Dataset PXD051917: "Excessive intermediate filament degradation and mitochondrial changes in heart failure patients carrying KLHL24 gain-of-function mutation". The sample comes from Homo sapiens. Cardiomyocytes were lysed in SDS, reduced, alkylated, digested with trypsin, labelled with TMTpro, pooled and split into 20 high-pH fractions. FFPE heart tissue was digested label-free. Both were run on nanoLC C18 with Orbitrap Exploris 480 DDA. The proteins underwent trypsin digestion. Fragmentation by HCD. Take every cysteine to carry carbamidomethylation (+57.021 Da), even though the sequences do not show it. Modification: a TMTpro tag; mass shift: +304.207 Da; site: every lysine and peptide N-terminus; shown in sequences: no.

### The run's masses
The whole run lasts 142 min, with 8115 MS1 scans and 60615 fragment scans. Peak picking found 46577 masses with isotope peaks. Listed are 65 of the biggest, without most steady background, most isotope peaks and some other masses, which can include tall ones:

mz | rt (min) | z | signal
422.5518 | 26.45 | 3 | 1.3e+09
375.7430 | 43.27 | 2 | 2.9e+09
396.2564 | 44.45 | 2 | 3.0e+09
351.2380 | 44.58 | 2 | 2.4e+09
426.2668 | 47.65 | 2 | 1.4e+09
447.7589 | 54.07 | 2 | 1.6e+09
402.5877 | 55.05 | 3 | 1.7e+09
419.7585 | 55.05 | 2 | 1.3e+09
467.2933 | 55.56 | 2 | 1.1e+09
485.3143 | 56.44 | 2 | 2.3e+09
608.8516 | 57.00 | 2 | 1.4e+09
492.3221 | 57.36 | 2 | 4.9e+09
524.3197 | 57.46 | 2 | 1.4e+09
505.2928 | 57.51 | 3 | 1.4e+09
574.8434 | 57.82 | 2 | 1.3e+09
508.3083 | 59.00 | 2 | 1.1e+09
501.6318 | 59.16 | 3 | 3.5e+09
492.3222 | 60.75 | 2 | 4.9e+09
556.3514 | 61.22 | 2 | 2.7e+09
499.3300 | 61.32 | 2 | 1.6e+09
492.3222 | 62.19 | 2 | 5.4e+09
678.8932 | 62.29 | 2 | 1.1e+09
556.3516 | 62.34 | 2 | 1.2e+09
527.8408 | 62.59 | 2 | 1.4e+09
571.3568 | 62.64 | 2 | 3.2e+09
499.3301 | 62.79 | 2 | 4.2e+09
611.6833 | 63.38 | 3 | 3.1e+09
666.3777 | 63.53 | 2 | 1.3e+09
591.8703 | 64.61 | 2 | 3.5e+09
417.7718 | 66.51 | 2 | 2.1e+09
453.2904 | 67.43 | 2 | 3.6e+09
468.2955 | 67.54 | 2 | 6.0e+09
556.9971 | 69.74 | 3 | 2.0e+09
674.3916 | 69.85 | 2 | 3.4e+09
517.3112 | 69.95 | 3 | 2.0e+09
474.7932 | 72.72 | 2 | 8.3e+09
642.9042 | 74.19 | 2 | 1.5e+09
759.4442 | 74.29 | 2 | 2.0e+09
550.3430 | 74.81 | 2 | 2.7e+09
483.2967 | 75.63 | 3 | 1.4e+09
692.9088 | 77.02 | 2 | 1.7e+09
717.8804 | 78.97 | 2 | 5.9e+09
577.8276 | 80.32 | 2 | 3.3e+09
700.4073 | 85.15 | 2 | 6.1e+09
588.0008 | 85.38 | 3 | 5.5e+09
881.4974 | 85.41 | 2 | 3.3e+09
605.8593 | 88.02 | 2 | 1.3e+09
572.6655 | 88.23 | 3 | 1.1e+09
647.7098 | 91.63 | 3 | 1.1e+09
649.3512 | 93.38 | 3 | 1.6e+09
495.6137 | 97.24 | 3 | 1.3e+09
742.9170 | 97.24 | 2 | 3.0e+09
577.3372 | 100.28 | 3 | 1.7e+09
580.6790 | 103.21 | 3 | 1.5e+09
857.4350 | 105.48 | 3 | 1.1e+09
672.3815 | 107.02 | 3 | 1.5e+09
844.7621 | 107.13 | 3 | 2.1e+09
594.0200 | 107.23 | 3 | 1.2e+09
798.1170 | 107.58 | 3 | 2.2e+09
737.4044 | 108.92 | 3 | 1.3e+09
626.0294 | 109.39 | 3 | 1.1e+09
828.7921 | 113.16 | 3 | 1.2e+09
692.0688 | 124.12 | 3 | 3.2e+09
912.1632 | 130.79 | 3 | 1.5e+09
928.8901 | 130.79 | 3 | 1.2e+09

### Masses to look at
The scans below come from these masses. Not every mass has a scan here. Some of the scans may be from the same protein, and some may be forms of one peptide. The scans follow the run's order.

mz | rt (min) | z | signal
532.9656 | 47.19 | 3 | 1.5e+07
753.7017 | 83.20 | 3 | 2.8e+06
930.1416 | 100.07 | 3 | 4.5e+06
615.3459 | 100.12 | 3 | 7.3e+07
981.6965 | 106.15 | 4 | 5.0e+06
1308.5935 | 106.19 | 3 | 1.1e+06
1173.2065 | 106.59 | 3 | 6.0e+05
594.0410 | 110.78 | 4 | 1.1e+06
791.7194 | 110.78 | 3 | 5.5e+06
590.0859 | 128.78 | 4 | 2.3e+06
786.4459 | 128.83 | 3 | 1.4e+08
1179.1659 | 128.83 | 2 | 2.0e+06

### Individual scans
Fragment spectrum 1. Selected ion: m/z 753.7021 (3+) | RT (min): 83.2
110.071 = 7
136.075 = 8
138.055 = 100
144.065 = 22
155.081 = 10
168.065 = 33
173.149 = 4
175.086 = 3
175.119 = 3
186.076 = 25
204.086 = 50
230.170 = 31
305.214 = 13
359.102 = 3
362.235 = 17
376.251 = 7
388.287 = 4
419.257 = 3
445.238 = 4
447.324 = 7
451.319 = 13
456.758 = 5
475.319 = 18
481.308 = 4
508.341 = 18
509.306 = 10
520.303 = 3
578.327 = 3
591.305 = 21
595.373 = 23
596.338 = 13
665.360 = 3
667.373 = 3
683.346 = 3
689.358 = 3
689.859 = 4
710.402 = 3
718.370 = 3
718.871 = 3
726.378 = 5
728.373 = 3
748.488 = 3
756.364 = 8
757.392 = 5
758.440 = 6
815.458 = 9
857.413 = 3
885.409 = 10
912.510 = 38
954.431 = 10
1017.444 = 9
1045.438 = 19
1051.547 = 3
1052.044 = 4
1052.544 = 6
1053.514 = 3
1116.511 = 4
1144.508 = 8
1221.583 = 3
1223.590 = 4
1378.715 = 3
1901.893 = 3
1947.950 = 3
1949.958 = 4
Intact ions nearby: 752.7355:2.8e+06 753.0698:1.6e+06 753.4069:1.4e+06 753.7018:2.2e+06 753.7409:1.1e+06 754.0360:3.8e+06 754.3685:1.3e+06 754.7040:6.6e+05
Candidate: unidentified

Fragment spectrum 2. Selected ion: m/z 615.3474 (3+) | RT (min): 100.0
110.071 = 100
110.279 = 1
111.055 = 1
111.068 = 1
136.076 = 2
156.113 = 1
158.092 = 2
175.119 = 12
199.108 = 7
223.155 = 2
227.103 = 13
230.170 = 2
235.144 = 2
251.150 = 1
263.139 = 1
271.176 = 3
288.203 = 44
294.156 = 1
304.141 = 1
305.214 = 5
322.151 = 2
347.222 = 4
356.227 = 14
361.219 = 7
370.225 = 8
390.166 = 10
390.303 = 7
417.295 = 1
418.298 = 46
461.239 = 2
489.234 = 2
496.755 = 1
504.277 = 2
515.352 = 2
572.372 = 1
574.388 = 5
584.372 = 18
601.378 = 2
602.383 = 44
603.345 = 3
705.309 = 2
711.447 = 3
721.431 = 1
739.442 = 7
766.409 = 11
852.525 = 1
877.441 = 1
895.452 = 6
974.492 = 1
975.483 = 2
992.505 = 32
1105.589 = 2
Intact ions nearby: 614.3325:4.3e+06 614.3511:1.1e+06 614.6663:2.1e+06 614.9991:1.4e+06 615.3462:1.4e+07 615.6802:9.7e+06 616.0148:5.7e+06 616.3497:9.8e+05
Candidate: IPSHLPEYVTDLR
Chance of being right: 99%
Could also be: nothing close
Source protein: Slit homolog 3 protein (SLIT3, O75094)
Ion assignments:
175.12  y1 +R
288.20  y2 +L
504.28  y4 +TD
603.35  y5 +V
766.41  y6 +Y
895.45  y7 +E
992.51  y8 +P
496.76  y8^2
1105.59  y9 +L
418.30  b1 +I
515.35  b2 +P
602.38  b3 +S
739.44  b4 +H
370.23  b4^2
852.53  b5 +L
158.09  y1-NH3
271.18  y2-NH3
877.44  y7-H2O
974.49  y8-H2O
975.48  y8-NH3
584.37  b3-H2O
721.43  b4-H2O
361.22  b4-H2O^2
390.30  a1
574.39  a3
711.45  a4
199.11  int(PE-CO)
223.16  int(HL-CO)
227.10  int(PE)
235.14  int(YV-CO)
251.15  int(HL)
263.14  int(YV)
304.14  int(PSH-H2O)
322.15  int(PSH)
390.17  int(PEY)
489.23  int(PEYV)
705.31  int(PEYVTD)
110.07  Imm-H
136.08  Imm-Y
305.21  tag ion

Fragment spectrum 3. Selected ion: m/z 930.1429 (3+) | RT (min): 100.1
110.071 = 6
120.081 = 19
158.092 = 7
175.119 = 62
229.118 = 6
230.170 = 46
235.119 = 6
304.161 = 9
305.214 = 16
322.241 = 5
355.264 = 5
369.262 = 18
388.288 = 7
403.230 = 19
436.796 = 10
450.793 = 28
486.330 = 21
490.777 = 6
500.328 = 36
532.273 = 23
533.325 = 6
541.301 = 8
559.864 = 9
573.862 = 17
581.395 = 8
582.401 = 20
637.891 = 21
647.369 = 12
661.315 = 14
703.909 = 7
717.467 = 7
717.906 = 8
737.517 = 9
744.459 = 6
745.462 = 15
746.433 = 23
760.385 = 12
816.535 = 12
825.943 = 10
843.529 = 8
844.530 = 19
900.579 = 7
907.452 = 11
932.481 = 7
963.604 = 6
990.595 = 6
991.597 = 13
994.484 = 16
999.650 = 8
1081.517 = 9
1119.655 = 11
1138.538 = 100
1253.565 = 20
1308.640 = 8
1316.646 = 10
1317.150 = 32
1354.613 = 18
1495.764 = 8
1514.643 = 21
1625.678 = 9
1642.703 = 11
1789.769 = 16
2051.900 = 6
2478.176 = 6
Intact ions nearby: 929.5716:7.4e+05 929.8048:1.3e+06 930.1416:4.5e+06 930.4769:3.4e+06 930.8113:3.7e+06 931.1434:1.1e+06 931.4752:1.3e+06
Candidate: KYVFQCTDGSSFVEEVER
Chance of being right: 99%
Could also be: nothing close
Source protein: Slit homolog 3 protein (SLIT3, O75094)
Ion assignments:
175.12  y1 +R
304.16  y2 +E
403.23  y3 +V
532.27  y4 +E
661.32  y5 +E
760.39  y6 +V
907.45  y7 +F
994.48  y8 +S
1081.52  y9 +S
1138.54  y10 +G
1253.57  y11 +D
1354.61  y12 +T
1514.64  y13 +C
1642.70  y14 +Q
1789.77  y15 +F
2051.90  y17 +YV
737.52  b1 +K
369.26  b1^2
900.58  b2 +Y
450.79  b2^2
999.65  b3 +V
500.33  b3^2
573.86  b4^2 +F
637.89  b5^2 +Q
717.91  b6^2 +C
825.94  b8^2 +TD
158.09  y1-NH3
1625.68  y14-NH3
932.48  b11-H2O^2
229.12  int(VE)
120.08  Imm-F
305.21  tag ion

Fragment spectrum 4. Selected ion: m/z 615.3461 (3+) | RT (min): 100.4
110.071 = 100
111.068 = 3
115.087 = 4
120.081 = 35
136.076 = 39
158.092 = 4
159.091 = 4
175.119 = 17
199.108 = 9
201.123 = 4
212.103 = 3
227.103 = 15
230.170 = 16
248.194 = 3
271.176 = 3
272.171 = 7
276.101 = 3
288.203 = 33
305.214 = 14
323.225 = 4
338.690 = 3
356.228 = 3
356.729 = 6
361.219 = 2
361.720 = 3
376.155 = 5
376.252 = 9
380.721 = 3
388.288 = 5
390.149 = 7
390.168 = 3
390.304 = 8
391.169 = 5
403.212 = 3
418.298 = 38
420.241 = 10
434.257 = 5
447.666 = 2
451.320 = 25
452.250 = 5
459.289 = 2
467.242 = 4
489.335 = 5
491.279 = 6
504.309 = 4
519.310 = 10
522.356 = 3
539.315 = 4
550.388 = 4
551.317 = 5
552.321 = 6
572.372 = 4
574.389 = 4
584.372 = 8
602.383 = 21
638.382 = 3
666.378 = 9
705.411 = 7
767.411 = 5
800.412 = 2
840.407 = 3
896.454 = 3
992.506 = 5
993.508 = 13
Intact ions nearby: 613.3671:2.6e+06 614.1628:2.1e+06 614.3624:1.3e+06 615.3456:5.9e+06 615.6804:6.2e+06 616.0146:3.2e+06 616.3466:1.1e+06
The same precursor as scan 2 and at about the same time. Recurring here: scan 2's b1, b3, y1, y2 and y8.
Candidate: IPSHLPEYVTDLR
Chance of being right: 90%
Could also be: nothing close
Source protein: Slit homolog 3 protein (SLIT3, O75094)
Ion assignments:
175.12  y1 +R
288.20  y2 +L
992.51  y8
418.30  b1 +I
602.38  b3 +PS
158.09  y1-NH3
271.18  y2-NH3
584.37  b3-H2O
361.22  b4-H2O^2
390.30  a1
574.39  a3
199.11  int(PE-CO)
201.12  int(VT)
227.10  int(PE)
390.17  int(PEY)
110.07  Imm-H
136.08  Imm-Y
305.21  tag ion

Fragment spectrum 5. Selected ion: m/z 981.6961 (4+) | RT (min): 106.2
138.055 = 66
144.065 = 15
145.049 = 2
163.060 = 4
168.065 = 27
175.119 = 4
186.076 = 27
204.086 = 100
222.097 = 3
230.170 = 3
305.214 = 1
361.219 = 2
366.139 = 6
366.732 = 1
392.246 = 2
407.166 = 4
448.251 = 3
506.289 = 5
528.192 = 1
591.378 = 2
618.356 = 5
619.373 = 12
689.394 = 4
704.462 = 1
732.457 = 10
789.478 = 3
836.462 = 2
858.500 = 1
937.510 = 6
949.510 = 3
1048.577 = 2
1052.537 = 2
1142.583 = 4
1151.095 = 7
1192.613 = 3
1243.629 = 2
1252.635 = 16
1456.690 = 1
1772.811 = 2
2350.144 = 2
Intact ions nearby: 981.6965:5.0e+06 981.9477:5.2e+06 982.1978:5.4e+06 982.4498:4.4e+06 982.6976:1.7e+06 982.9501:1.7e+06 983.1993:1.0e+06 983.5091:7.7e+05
Candidate: SNLIGCVSN(+1622.58)DTFAGLSSVR
Chance of being right: 90%
Could also be: nothing close
Source protein: Slit homolog 3 protein (SLIT3, O75094)
Ion assignments:
175.12  y1 +R
361.22  y3 +SV
448.25  y4 +S
618.36  y6 +GL
689.39  y7 +A
836.46  y8 +F
937.51  y9 +T
1052.54  y10 +D
392.25  b1 +S
506.29  b2 +N
619.37  b3 +L
732.46  b4 +I
789.48  b5 +G
949.51  b6 +C
1048.58  b7 +V
591.38  a3
704.46  a4
138.06  HexNAc fragment
144.07  HexNAc fragment
168.07  HexNAc-2H2O
186.08  HexNAc-H2O
204.09  HexNAc
366.14  HexHexNAc
528.19  Hex2HexNAc
1151.10  Y0^2
1252.64  Y1^2
305.21  tag ion

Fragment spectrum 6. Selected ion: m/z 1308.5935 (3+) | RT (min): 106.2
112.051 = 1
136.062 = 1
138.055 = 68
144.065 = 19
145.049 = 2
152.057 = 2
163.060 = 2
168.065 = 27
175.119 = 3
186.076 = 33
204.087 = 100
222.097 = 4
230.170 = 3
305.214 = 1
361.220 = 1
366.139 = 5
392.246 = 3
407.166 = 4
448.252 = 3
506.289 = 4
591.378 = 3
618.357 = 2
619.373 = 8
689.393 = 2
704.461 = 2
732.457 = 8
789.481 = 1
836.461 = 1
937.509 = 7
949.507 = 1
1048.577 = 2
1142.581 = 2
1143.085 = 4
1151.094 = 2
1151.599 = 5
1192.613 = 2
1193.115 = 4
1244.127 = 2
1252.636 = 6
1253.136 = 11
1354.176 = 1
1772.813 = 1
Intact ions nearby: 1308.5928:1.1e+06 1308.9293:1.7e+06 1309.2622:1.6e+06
Candidate: SNLIGCVSN(+1622.58)DTFAGLSSVR
Chance of being right: 90%
Could also be: nothing close
Source protein: Slit homolog 3 protein (SLIT3, O75094)
Ion assignments:
175.12  y1 +R
361.22  y3 +SV
448.25  y4 +S
618.36  y6 +GL
689.39  y7 +A
836.46  y8 +F
937.51  y9 +T
392.25  b1 +S
506.29  b2 +N
619.37  b3 +L
732.46  b4 +I
789.48  b5 +G
949.51  b6 +C
1048.58  b7 +V
591.38  a3
704.46  a4
138.06  HexNAc fragment
144.07  HexNAc fragment
168.07  HexNAc-2H2O
186.08  HexNAc-H2O
204.09  HexNAc
366.14  HexHexNAc
1151.09  Y0^2
1252.64  Y1^2
1354.18  Y2^2
305.21  tag ion
1151.60  Y0^2 iso1
1253.14  Y1^2 iso1

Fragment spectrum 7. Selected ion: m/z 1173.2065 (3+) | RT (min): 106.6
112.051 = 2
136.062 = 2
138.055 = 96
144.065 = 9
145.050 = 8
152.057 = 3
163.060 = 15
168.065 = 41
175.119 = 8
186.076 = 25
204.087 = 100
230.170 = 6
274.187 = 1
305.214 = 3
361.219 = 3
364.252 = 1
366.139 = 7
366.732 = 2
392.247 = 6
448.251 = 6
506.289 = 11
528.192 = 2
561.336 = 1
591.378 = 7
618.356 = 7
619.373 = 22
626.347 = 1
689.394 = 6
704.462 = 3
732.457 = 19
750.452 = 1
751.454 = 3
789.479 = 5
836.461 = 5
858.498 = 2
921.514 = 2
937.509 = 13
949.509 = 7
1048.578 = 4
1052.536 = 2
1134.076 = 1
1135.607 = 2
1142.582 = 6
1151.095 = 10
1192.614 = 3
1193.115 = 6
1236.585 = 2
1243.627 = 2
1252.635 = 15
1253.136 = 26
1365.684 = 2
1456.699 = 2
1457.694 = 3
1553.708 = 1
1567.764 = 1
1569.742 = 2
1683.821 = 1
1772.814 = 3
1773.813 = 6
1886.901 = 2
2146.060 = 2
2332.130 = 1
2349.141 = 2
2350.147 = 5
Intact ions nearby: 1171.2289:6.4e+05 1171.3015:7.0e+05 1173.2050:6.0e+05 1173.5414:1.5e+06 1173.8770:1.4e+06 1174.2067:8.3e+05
Candidate: SNLIGCVSN(+1216.42)DTFAGLSSVR
Chance of being right: 90%
Could also be: nothing close
Source protein: Slit homolog 3 protein (SLIT3, O75094)
Ion assignments:
175.12  y1 +R
274.19  y2 +V
361.22  y3 +S
448.25  y4 +S
561.34  y5 +L
618.36  y6 +G
689.39  y7 +A
836.46  y8 +F
937.51  y9 +T
1052.54  y10 +D
1569.74  y15
392.25  b1 +S
506.29  b2 +N
619.37  b3 +L
732.46  b4 +I
789.48  b5 +G
949.51  b6 +C
1048.58  b7 +V
1135.61  b8 +S
1683.82  b13
1236.59  y12-NH3
364.25  a1
591.38  a3
704.46  a4
921.51  a6
138.06  HexNAc fragment
144.07  HexNAc fragment
168.07  HexNAc-2H2O
186.08  HexNAc-H2O
204.09  HexNAc
366.14  HexHexNAc
528.19  Hex2HexNAc
1151.10  Y0^2
1252.64  Y1^2
305.21  tag ion
1253.14  Y1^2 iso1

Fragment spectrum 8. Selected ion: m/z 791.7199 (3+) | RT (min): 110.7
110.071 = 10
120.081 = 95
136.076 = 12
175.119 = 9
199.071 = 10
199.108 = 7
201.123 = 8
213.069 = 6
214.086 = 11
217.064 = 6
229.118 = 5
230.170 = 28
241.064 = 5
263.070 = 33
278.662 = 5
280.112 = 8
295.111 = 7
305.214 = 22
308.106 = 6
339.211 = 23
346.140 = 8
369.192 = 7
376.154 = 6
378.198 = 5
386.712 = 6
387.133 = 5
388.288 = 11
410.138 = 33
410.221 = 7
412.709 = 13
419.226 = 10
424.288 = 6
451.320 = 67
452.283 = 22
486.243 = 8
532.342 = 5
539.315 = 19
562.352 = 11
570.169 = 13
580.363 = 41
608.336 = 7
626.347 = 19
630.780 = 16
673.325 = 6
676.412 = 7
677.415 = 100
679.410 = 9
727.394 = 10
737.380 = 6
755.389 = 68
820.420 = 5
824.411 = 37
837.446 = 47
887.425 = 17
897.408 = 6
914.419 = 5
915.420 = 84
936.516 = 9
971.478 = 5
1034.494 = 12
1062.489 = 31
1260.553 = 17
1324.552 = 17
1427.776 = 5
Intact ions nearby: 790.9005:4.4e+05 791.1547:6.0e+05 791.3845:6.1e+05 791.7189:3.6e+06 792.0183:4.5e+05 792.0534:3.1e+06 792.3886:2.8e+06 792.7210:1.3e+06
Candidate: FSSECFM(+15.99)DLVCPEK
Chance of being right: 99%
Could also be: nothing close
Source protein: Slit homolog 3 protein (SLIT3, O75094)
Ion assignments:
451.32  y1 +K
580.36  y2 +E
677.42  y3 +P
339.21  y3^2
837.45  y4 +C
419.23  y4^2
936.52  y5 +V
452.28  b1 +F
539.32  b2 +S
626.35  b3 +S
755.39  b4 +E
915.42  b5 +C
1062.49  b6 +F
1324.55  b8 +M(+15.99)D
562.35  y2-H2O
820.42  y4-NH3
410.22  y4-H2O^2
608.34  b3-H2O
737.38  b4-H2O
897.41  b5-H2O
1260.55  b8-CH4SO
424.29  a1
727.39  a4
887.43  a5
1034.49  a6
201.12  int(DL-CO)
229.12  int(DL)
263.07  int(M(+15.99)D)
280.11  int(CF-CO)
295.11  int(FM(+15.99))
308.11  int(CF)
376.15  int(M(+15.99)DL)
387.13  int(CPE)
410.14  int(FM(+15.99)D)
570.17  int(CFM(+15.99)D)
120.08  Imm-F
305.21  tag ion

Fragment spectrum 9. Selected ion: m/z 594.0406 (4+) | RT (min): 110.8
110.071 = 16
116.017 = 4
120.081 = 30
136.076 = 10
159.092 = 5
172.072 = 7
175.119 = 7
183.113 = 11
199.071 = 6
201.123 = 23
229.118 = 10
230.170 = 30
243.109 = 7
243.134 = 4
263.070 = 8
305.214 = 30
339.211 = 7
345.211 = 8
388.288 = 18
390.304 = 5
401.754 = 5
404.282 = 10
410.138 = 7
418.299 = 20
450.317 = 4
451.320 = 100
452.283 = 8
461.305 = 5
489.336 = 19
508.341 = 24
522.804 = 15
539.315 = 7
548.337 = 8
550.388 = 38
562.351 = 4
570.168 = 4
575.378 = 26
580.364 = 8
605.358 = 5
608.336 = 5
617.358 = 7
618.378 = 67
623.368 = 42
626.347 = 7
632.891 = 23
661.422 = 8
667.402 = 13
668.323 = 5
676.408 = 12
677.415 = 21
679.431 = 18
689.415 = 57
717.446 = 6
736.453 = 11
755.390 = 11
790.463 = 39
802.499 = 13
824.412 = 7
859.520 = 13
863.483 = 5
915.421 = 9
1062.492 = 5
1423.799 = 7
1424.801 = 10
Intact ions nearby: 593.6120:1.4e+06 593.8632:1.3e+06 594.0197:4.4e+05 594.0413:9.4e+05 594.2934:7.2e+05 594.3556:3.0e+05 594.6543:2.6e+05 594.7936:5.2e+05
The same neutral mass as scan 8, at another charge and at about the same time. The peaks in common include scan 8's b3, b4, b5, b6, y1, y2, y3 and y3^2.
Candidate: FSSECFM(+15.99)DLVCPEK
Chance of being right: 99%
Could also be: nothing close
Source protein: Slit homolog 3 protein (SLIT3, O75094)
Ion assignments:
451.32  y1 +K
580.36  y2 +E
677.42  y3 +P
339.21  y3^2
452.28  b1 +F
539.32  b2 +S
626.35  b3 +S
755.39  b4 +E
915.42  b5 +C
1062.49  b6 +F
562.35  y2-H2O
608.34  b3-H2O
410.14  int(FM(+15.99)D)
570.17  int(CFM(+15.99)D)
120.08  Imm-F
305.21  tag ion
Likely also present: VVDALGNAIDGK/3 at m/z 594.02, with y2 508.34, b3 618.38, y3 623.37, b4 689.42, y4 736.45, b5 802.50, b6 859.52

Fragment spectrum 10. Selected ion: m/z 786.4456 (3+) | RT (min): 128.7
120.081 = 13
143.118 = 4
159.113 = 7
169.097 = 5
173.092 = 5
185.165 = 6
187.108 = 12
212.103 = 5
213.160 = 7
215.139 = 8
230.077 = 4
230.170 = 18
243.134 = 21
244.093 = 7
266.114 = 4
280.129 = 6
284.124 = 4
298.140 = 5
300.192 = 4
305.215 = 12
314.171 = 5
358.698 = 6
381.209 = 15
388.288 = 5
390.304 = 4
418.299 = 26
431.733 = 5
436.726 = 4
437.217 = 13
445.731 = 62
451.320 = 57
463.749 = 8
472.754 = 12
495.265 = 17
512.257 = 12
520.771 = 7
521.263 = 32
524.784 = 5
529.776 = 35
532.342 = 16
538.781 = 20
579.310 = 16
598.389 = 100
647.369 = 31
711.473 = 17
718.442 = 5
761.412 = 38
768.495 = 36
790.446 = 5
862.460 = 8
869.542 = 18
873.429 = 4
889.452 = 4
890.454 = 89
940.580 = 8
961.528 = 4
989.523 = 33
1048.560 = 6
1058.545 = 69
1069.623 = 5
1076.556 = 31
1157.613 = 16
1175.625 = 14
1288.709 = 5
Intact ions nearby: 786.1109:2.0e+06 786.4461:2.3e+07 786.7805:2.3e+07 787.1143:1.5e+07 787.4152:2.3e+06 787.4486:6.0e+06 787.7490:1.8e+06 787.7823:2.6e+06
Candidate: LNDNEVSVLEATGIFK
Chance of being right: 99%
Could also be: nothing close
Source protein: Slit homolog 3 protein (SLIT3, O75094)
Ion assignments:
451.32  y1 +K
598.39  y2 +F
711.47  y3 +I
768.50  y4 +G
869.54  y5 +T
940.58  y6 +A
1069.62  y7 +E
418.30  b1 +L
532.34  b2 +N
647.37  b3 +D
761.41  b4 +N
890.45  b5 +E
989.52  b6 +V
1076.56  b7 +S
1175.63  b8 +V
1288.71  b9 +L
790.45  y12-NH3^2
873.43  b5-NH3
1058.55  b7-H2O
1157.61  b8-H2O
390.30  a1
862.46  a5
961.53  a6
1048.56  a7
159.11  int(VS-CO)
169.10  int(VS-H2O)
173.09  int(AT)
185.17  int(VL-CO)
187.11  int(VS)
213.16  int(VL)
215.14  int(LE-CO)
230.08  int(ND)
243.13  int(LE)
244.09  int(NE)
300.19  int(SVL)
314.17  int(LEA)
120.08  Imm-F
305.22  tag ion

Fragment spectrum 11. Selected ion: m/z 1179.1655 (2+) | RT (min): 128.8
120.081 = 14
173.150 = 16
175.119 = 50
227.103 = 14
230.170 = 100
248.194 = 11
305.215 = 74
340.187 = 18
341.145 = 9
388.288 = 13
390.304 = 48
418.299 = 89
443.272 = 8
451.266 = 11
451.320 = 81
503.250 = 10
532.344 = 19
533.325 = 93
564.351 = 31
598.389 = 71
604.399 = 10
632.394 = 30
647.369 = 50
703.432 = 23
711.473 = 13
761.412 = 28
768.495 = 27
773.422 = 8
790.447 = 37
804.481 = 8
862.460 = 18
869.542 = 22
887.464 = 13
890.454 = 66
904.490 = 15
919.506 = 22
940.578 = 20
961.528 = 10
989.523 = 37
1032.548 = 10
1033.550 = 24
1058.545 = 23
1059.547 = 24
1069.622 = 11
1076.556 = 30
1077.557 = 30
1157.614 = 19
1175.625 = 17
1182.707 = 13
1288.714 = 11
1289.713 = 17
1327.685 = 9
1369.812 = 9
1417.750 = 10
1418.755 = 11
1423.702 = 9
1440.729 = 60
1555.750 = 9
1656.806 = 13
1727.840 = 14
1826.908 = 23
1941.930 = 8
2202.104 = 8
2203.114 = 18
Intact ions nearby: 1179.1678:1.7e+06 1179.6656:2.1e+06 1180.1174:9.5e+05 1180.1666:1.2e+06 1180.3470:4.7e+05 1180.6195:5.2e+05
Same neutral mass as scan 10, in a different charge state and at about the same time. The peaks in common include scan 10's b9, y1, y2, y3, y4, y5, y6 and y7.
Candidate: LNDNEVSVLEATGIFK
Chance of being right: 99%
Could also be: nothing close
Source protein: Slit homolog 3 protein (SLIT3, O75094)
Ion assignments:
451.32  y1 +K
598.39  y2 +F
711.47  y3 +I
768.50  y4 +G
869.54  y5 +T
940.58  y6 +A
1069.62  y7 +E
1182.71  y8 +L
418.30  b1 +L
532.34  b2 +N
647.37  b3 +D
761.41  b4 +N
890.45  b5 +E
989.52  b6 +V
1076.56  b7 +S
1175.63  b8 +V
1288.71  b9 +L
1417.75  b10 +E
790.45  y12-NH3^2
904.49  y14-H2O^2
1058.55  b7-H2O
1157.61  b8-H2O
390.30  a1
862.46  a5
961.53  a6
120.08  Imm-F
305.22  tag ion
1059.55  b7-H2O iso1
1077.56  b7 iso1
1289.71  b9 iso1
1418.76  b10 iso1
Likely also present: LDVATDNFFQNPELYIR/2 at m/z 1180.12, with y1 175.12, y3 451.27, b2 533.33, y4 564.35, b3 632.39, b4 703.43, b5 804.48, b6 919.51, y8 1032.55, b7 1033.55, b9 1327.69, y11 1440.73, y12 1555.75, y13 1656.81, y14 1727.84, y15 1826.91, y16 1941.93

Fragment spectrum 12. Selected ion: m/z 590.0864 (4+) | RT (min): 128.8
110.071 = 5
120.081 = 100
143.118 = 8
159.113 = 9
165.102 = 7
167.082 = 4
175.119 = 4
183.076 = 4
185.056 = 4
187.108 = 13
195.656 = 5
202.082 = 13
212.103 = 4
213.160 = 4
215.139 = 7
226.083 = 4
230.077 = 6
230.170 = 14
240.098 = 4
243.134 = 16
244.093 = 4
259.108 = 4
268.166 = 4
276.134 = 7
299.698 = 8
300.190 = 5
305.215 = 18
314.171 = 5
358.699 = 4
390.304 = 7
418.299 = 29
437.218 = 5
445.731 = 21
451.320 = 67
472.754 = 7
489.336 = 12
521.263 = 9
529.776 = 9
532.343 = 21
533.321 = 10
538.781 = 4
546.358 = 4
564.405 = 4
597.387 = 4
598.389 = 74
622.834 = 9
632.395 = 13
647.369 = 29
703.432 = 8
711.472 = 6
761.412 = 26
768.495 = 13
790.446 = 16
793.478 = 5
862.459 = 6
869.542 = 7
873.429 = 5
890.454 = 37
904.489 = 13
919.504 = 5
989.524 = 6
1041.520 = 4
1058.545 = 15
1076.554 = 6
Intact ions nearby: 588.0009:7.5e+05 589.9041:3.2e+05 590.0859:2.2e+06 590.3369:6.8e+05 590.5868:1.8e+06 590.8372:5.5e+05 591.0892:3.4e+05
The same neutral mass as scan 11, at another charge and at about the same time. The peaks in common include scan 11's b5, b6, b7, y1, y2, y3, y4 and y5.
Candidate: LNDNEVSVLEATGIFK
Chance of being right: 99%
Could also be: nothing close
Source protein: Slit homolog 3 protein (SLIT3, O75094)
Ion assignments:
451.32  y1 +K
598.39  y2 +F
299.70  y2^2
711.47  y3 +I
768.50  y4 +G
869.54  y5 +T
418.30  b1 +L
532.34  b2 +N
647.37  b3 +D
761.41  b4 +N
890.45  b5 +E
989.52  b6 +V
1076.55  b7 +S
790.45  y12-NH3^2
904.49  y14-H2O^2
873.43  b5-NH3
1058.55  b7-H2O
390.30  a1
862.46  a5
159.11  int(VS-CO)
187.11  int(VS)
202.08  int(ND-CO)
213.16  int(VL)
215.14  int(LE-CO)
226.08  int(NE-H2O)
230.08  int(ND)
243.13  int(LE)
244.09  int(NE)
300.19  int(SVL)
314.17  int(LEA)
120.08  Imm-F
305.22  tag ion

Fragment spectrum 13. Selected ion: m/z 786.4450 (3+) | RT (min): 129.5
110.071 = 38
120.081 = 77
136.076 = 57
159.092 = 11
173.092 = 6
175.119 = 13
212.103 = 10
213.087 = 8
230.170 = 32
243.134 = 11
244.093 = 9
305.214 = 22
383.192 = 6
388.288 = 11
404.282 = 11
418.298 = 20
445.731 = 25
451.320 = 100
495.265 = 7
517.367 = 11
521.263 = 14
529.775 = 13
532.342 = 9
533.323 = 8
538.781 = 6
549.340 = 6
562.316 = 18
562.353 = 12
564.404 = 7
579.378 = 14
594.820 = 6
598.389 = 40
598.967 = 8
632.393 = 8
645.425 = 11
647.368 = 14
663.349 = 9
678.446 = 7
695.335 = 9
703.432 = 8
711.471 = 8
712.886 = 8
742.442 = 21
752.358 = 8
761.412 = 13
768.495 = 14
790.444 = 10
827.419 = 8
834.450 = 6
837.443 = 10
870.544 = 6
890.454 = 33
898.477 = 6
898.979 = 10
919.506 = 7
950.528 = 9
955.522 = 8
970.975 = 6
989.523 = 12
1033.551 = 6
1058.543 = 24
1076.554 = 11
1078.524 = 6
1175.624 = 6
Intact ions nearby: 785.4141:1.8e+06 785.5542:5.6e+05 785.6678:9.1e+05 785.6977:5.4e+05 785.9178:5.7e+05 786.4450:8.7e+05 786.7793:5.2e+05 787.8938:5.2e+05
Same precursor as scan 10. Shared peaks include scan 10's b5, b6, b7, b8, y1, y2, y3 and y4.
Candidate: LNDNEVSVLEATGIFK
Chance of being right: 99%
Could also be: nothing close
Source protein: Slit homolog 3 protein (SLIT3, O75094)
Ion assignments:
451.32  y1 +K
598.39  y2 +F
711.47  y3 +I
768.50  y4 +G
418.30  b1 +L
532.34  b2 +N
647.37  b3 +D
761.41  b4 +N
890.45  b5 +E
989.52  b6 +V
1076.55  b7 +S
1175.62  b8 +V
790.44  y12-NH3^2
1058.54  b7-H2O
173.09  int(AT)
243.13  int(LE)
244.09  int(NE)
120.08  Imm-F
305.21  tag ion
Likely also present: LDVATDNFFQNPELYIR/3 at m/z 787.08, with y1 175.12, b2 533.32, b3 632.39, b4 703.43, b6 919.51, b7 1033.55

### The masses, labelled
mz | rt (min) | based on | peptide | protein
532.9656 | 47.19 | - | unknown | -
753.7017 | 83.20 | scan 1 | unknown | -
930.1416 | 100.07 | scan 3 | KYVFQCTDGSSFVEEVER | SLIT3
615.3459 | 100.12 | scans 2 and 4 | IPSHLPEYVTDLR | SLIT3
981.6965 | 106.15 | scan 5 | SNLIGCVSN(+1622.58)DTFAGLSSVR | SLIT3
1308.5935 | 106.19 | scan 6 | SNLIGCVSN(+1622.58)DTFAGLSSVR | SLIT3
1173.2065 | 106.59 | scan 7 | SNLIGCVSN(+1216.42)DTFAGLSSVR | SLIT3
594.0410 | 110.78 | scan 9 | FSSECFM(+15.99)DLVCPEK | SLIT3
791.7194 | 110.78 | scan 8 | FSSECFM(+15.99)DLVCPEK | SLIT3
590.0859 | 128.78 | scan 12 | LNDNEVSVLEATGIFK | SLIT3
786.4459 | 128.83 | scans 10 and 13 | LNDNEVSVLEATGIFK | SLIT3
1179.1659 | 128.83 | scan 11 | LNDNEVSVLEATGIFK | SLIT3

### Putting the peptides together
- Scans 2, 3, 4, 5, 6, 7, 8, 9, 10, 11, 12 and 13: 5 peptides of Slit homolog 3 protein (SLIT3, O75094). These scans cover residues 495-508, 526-554, 614-632 and 1496-1513 of its 1523 residues.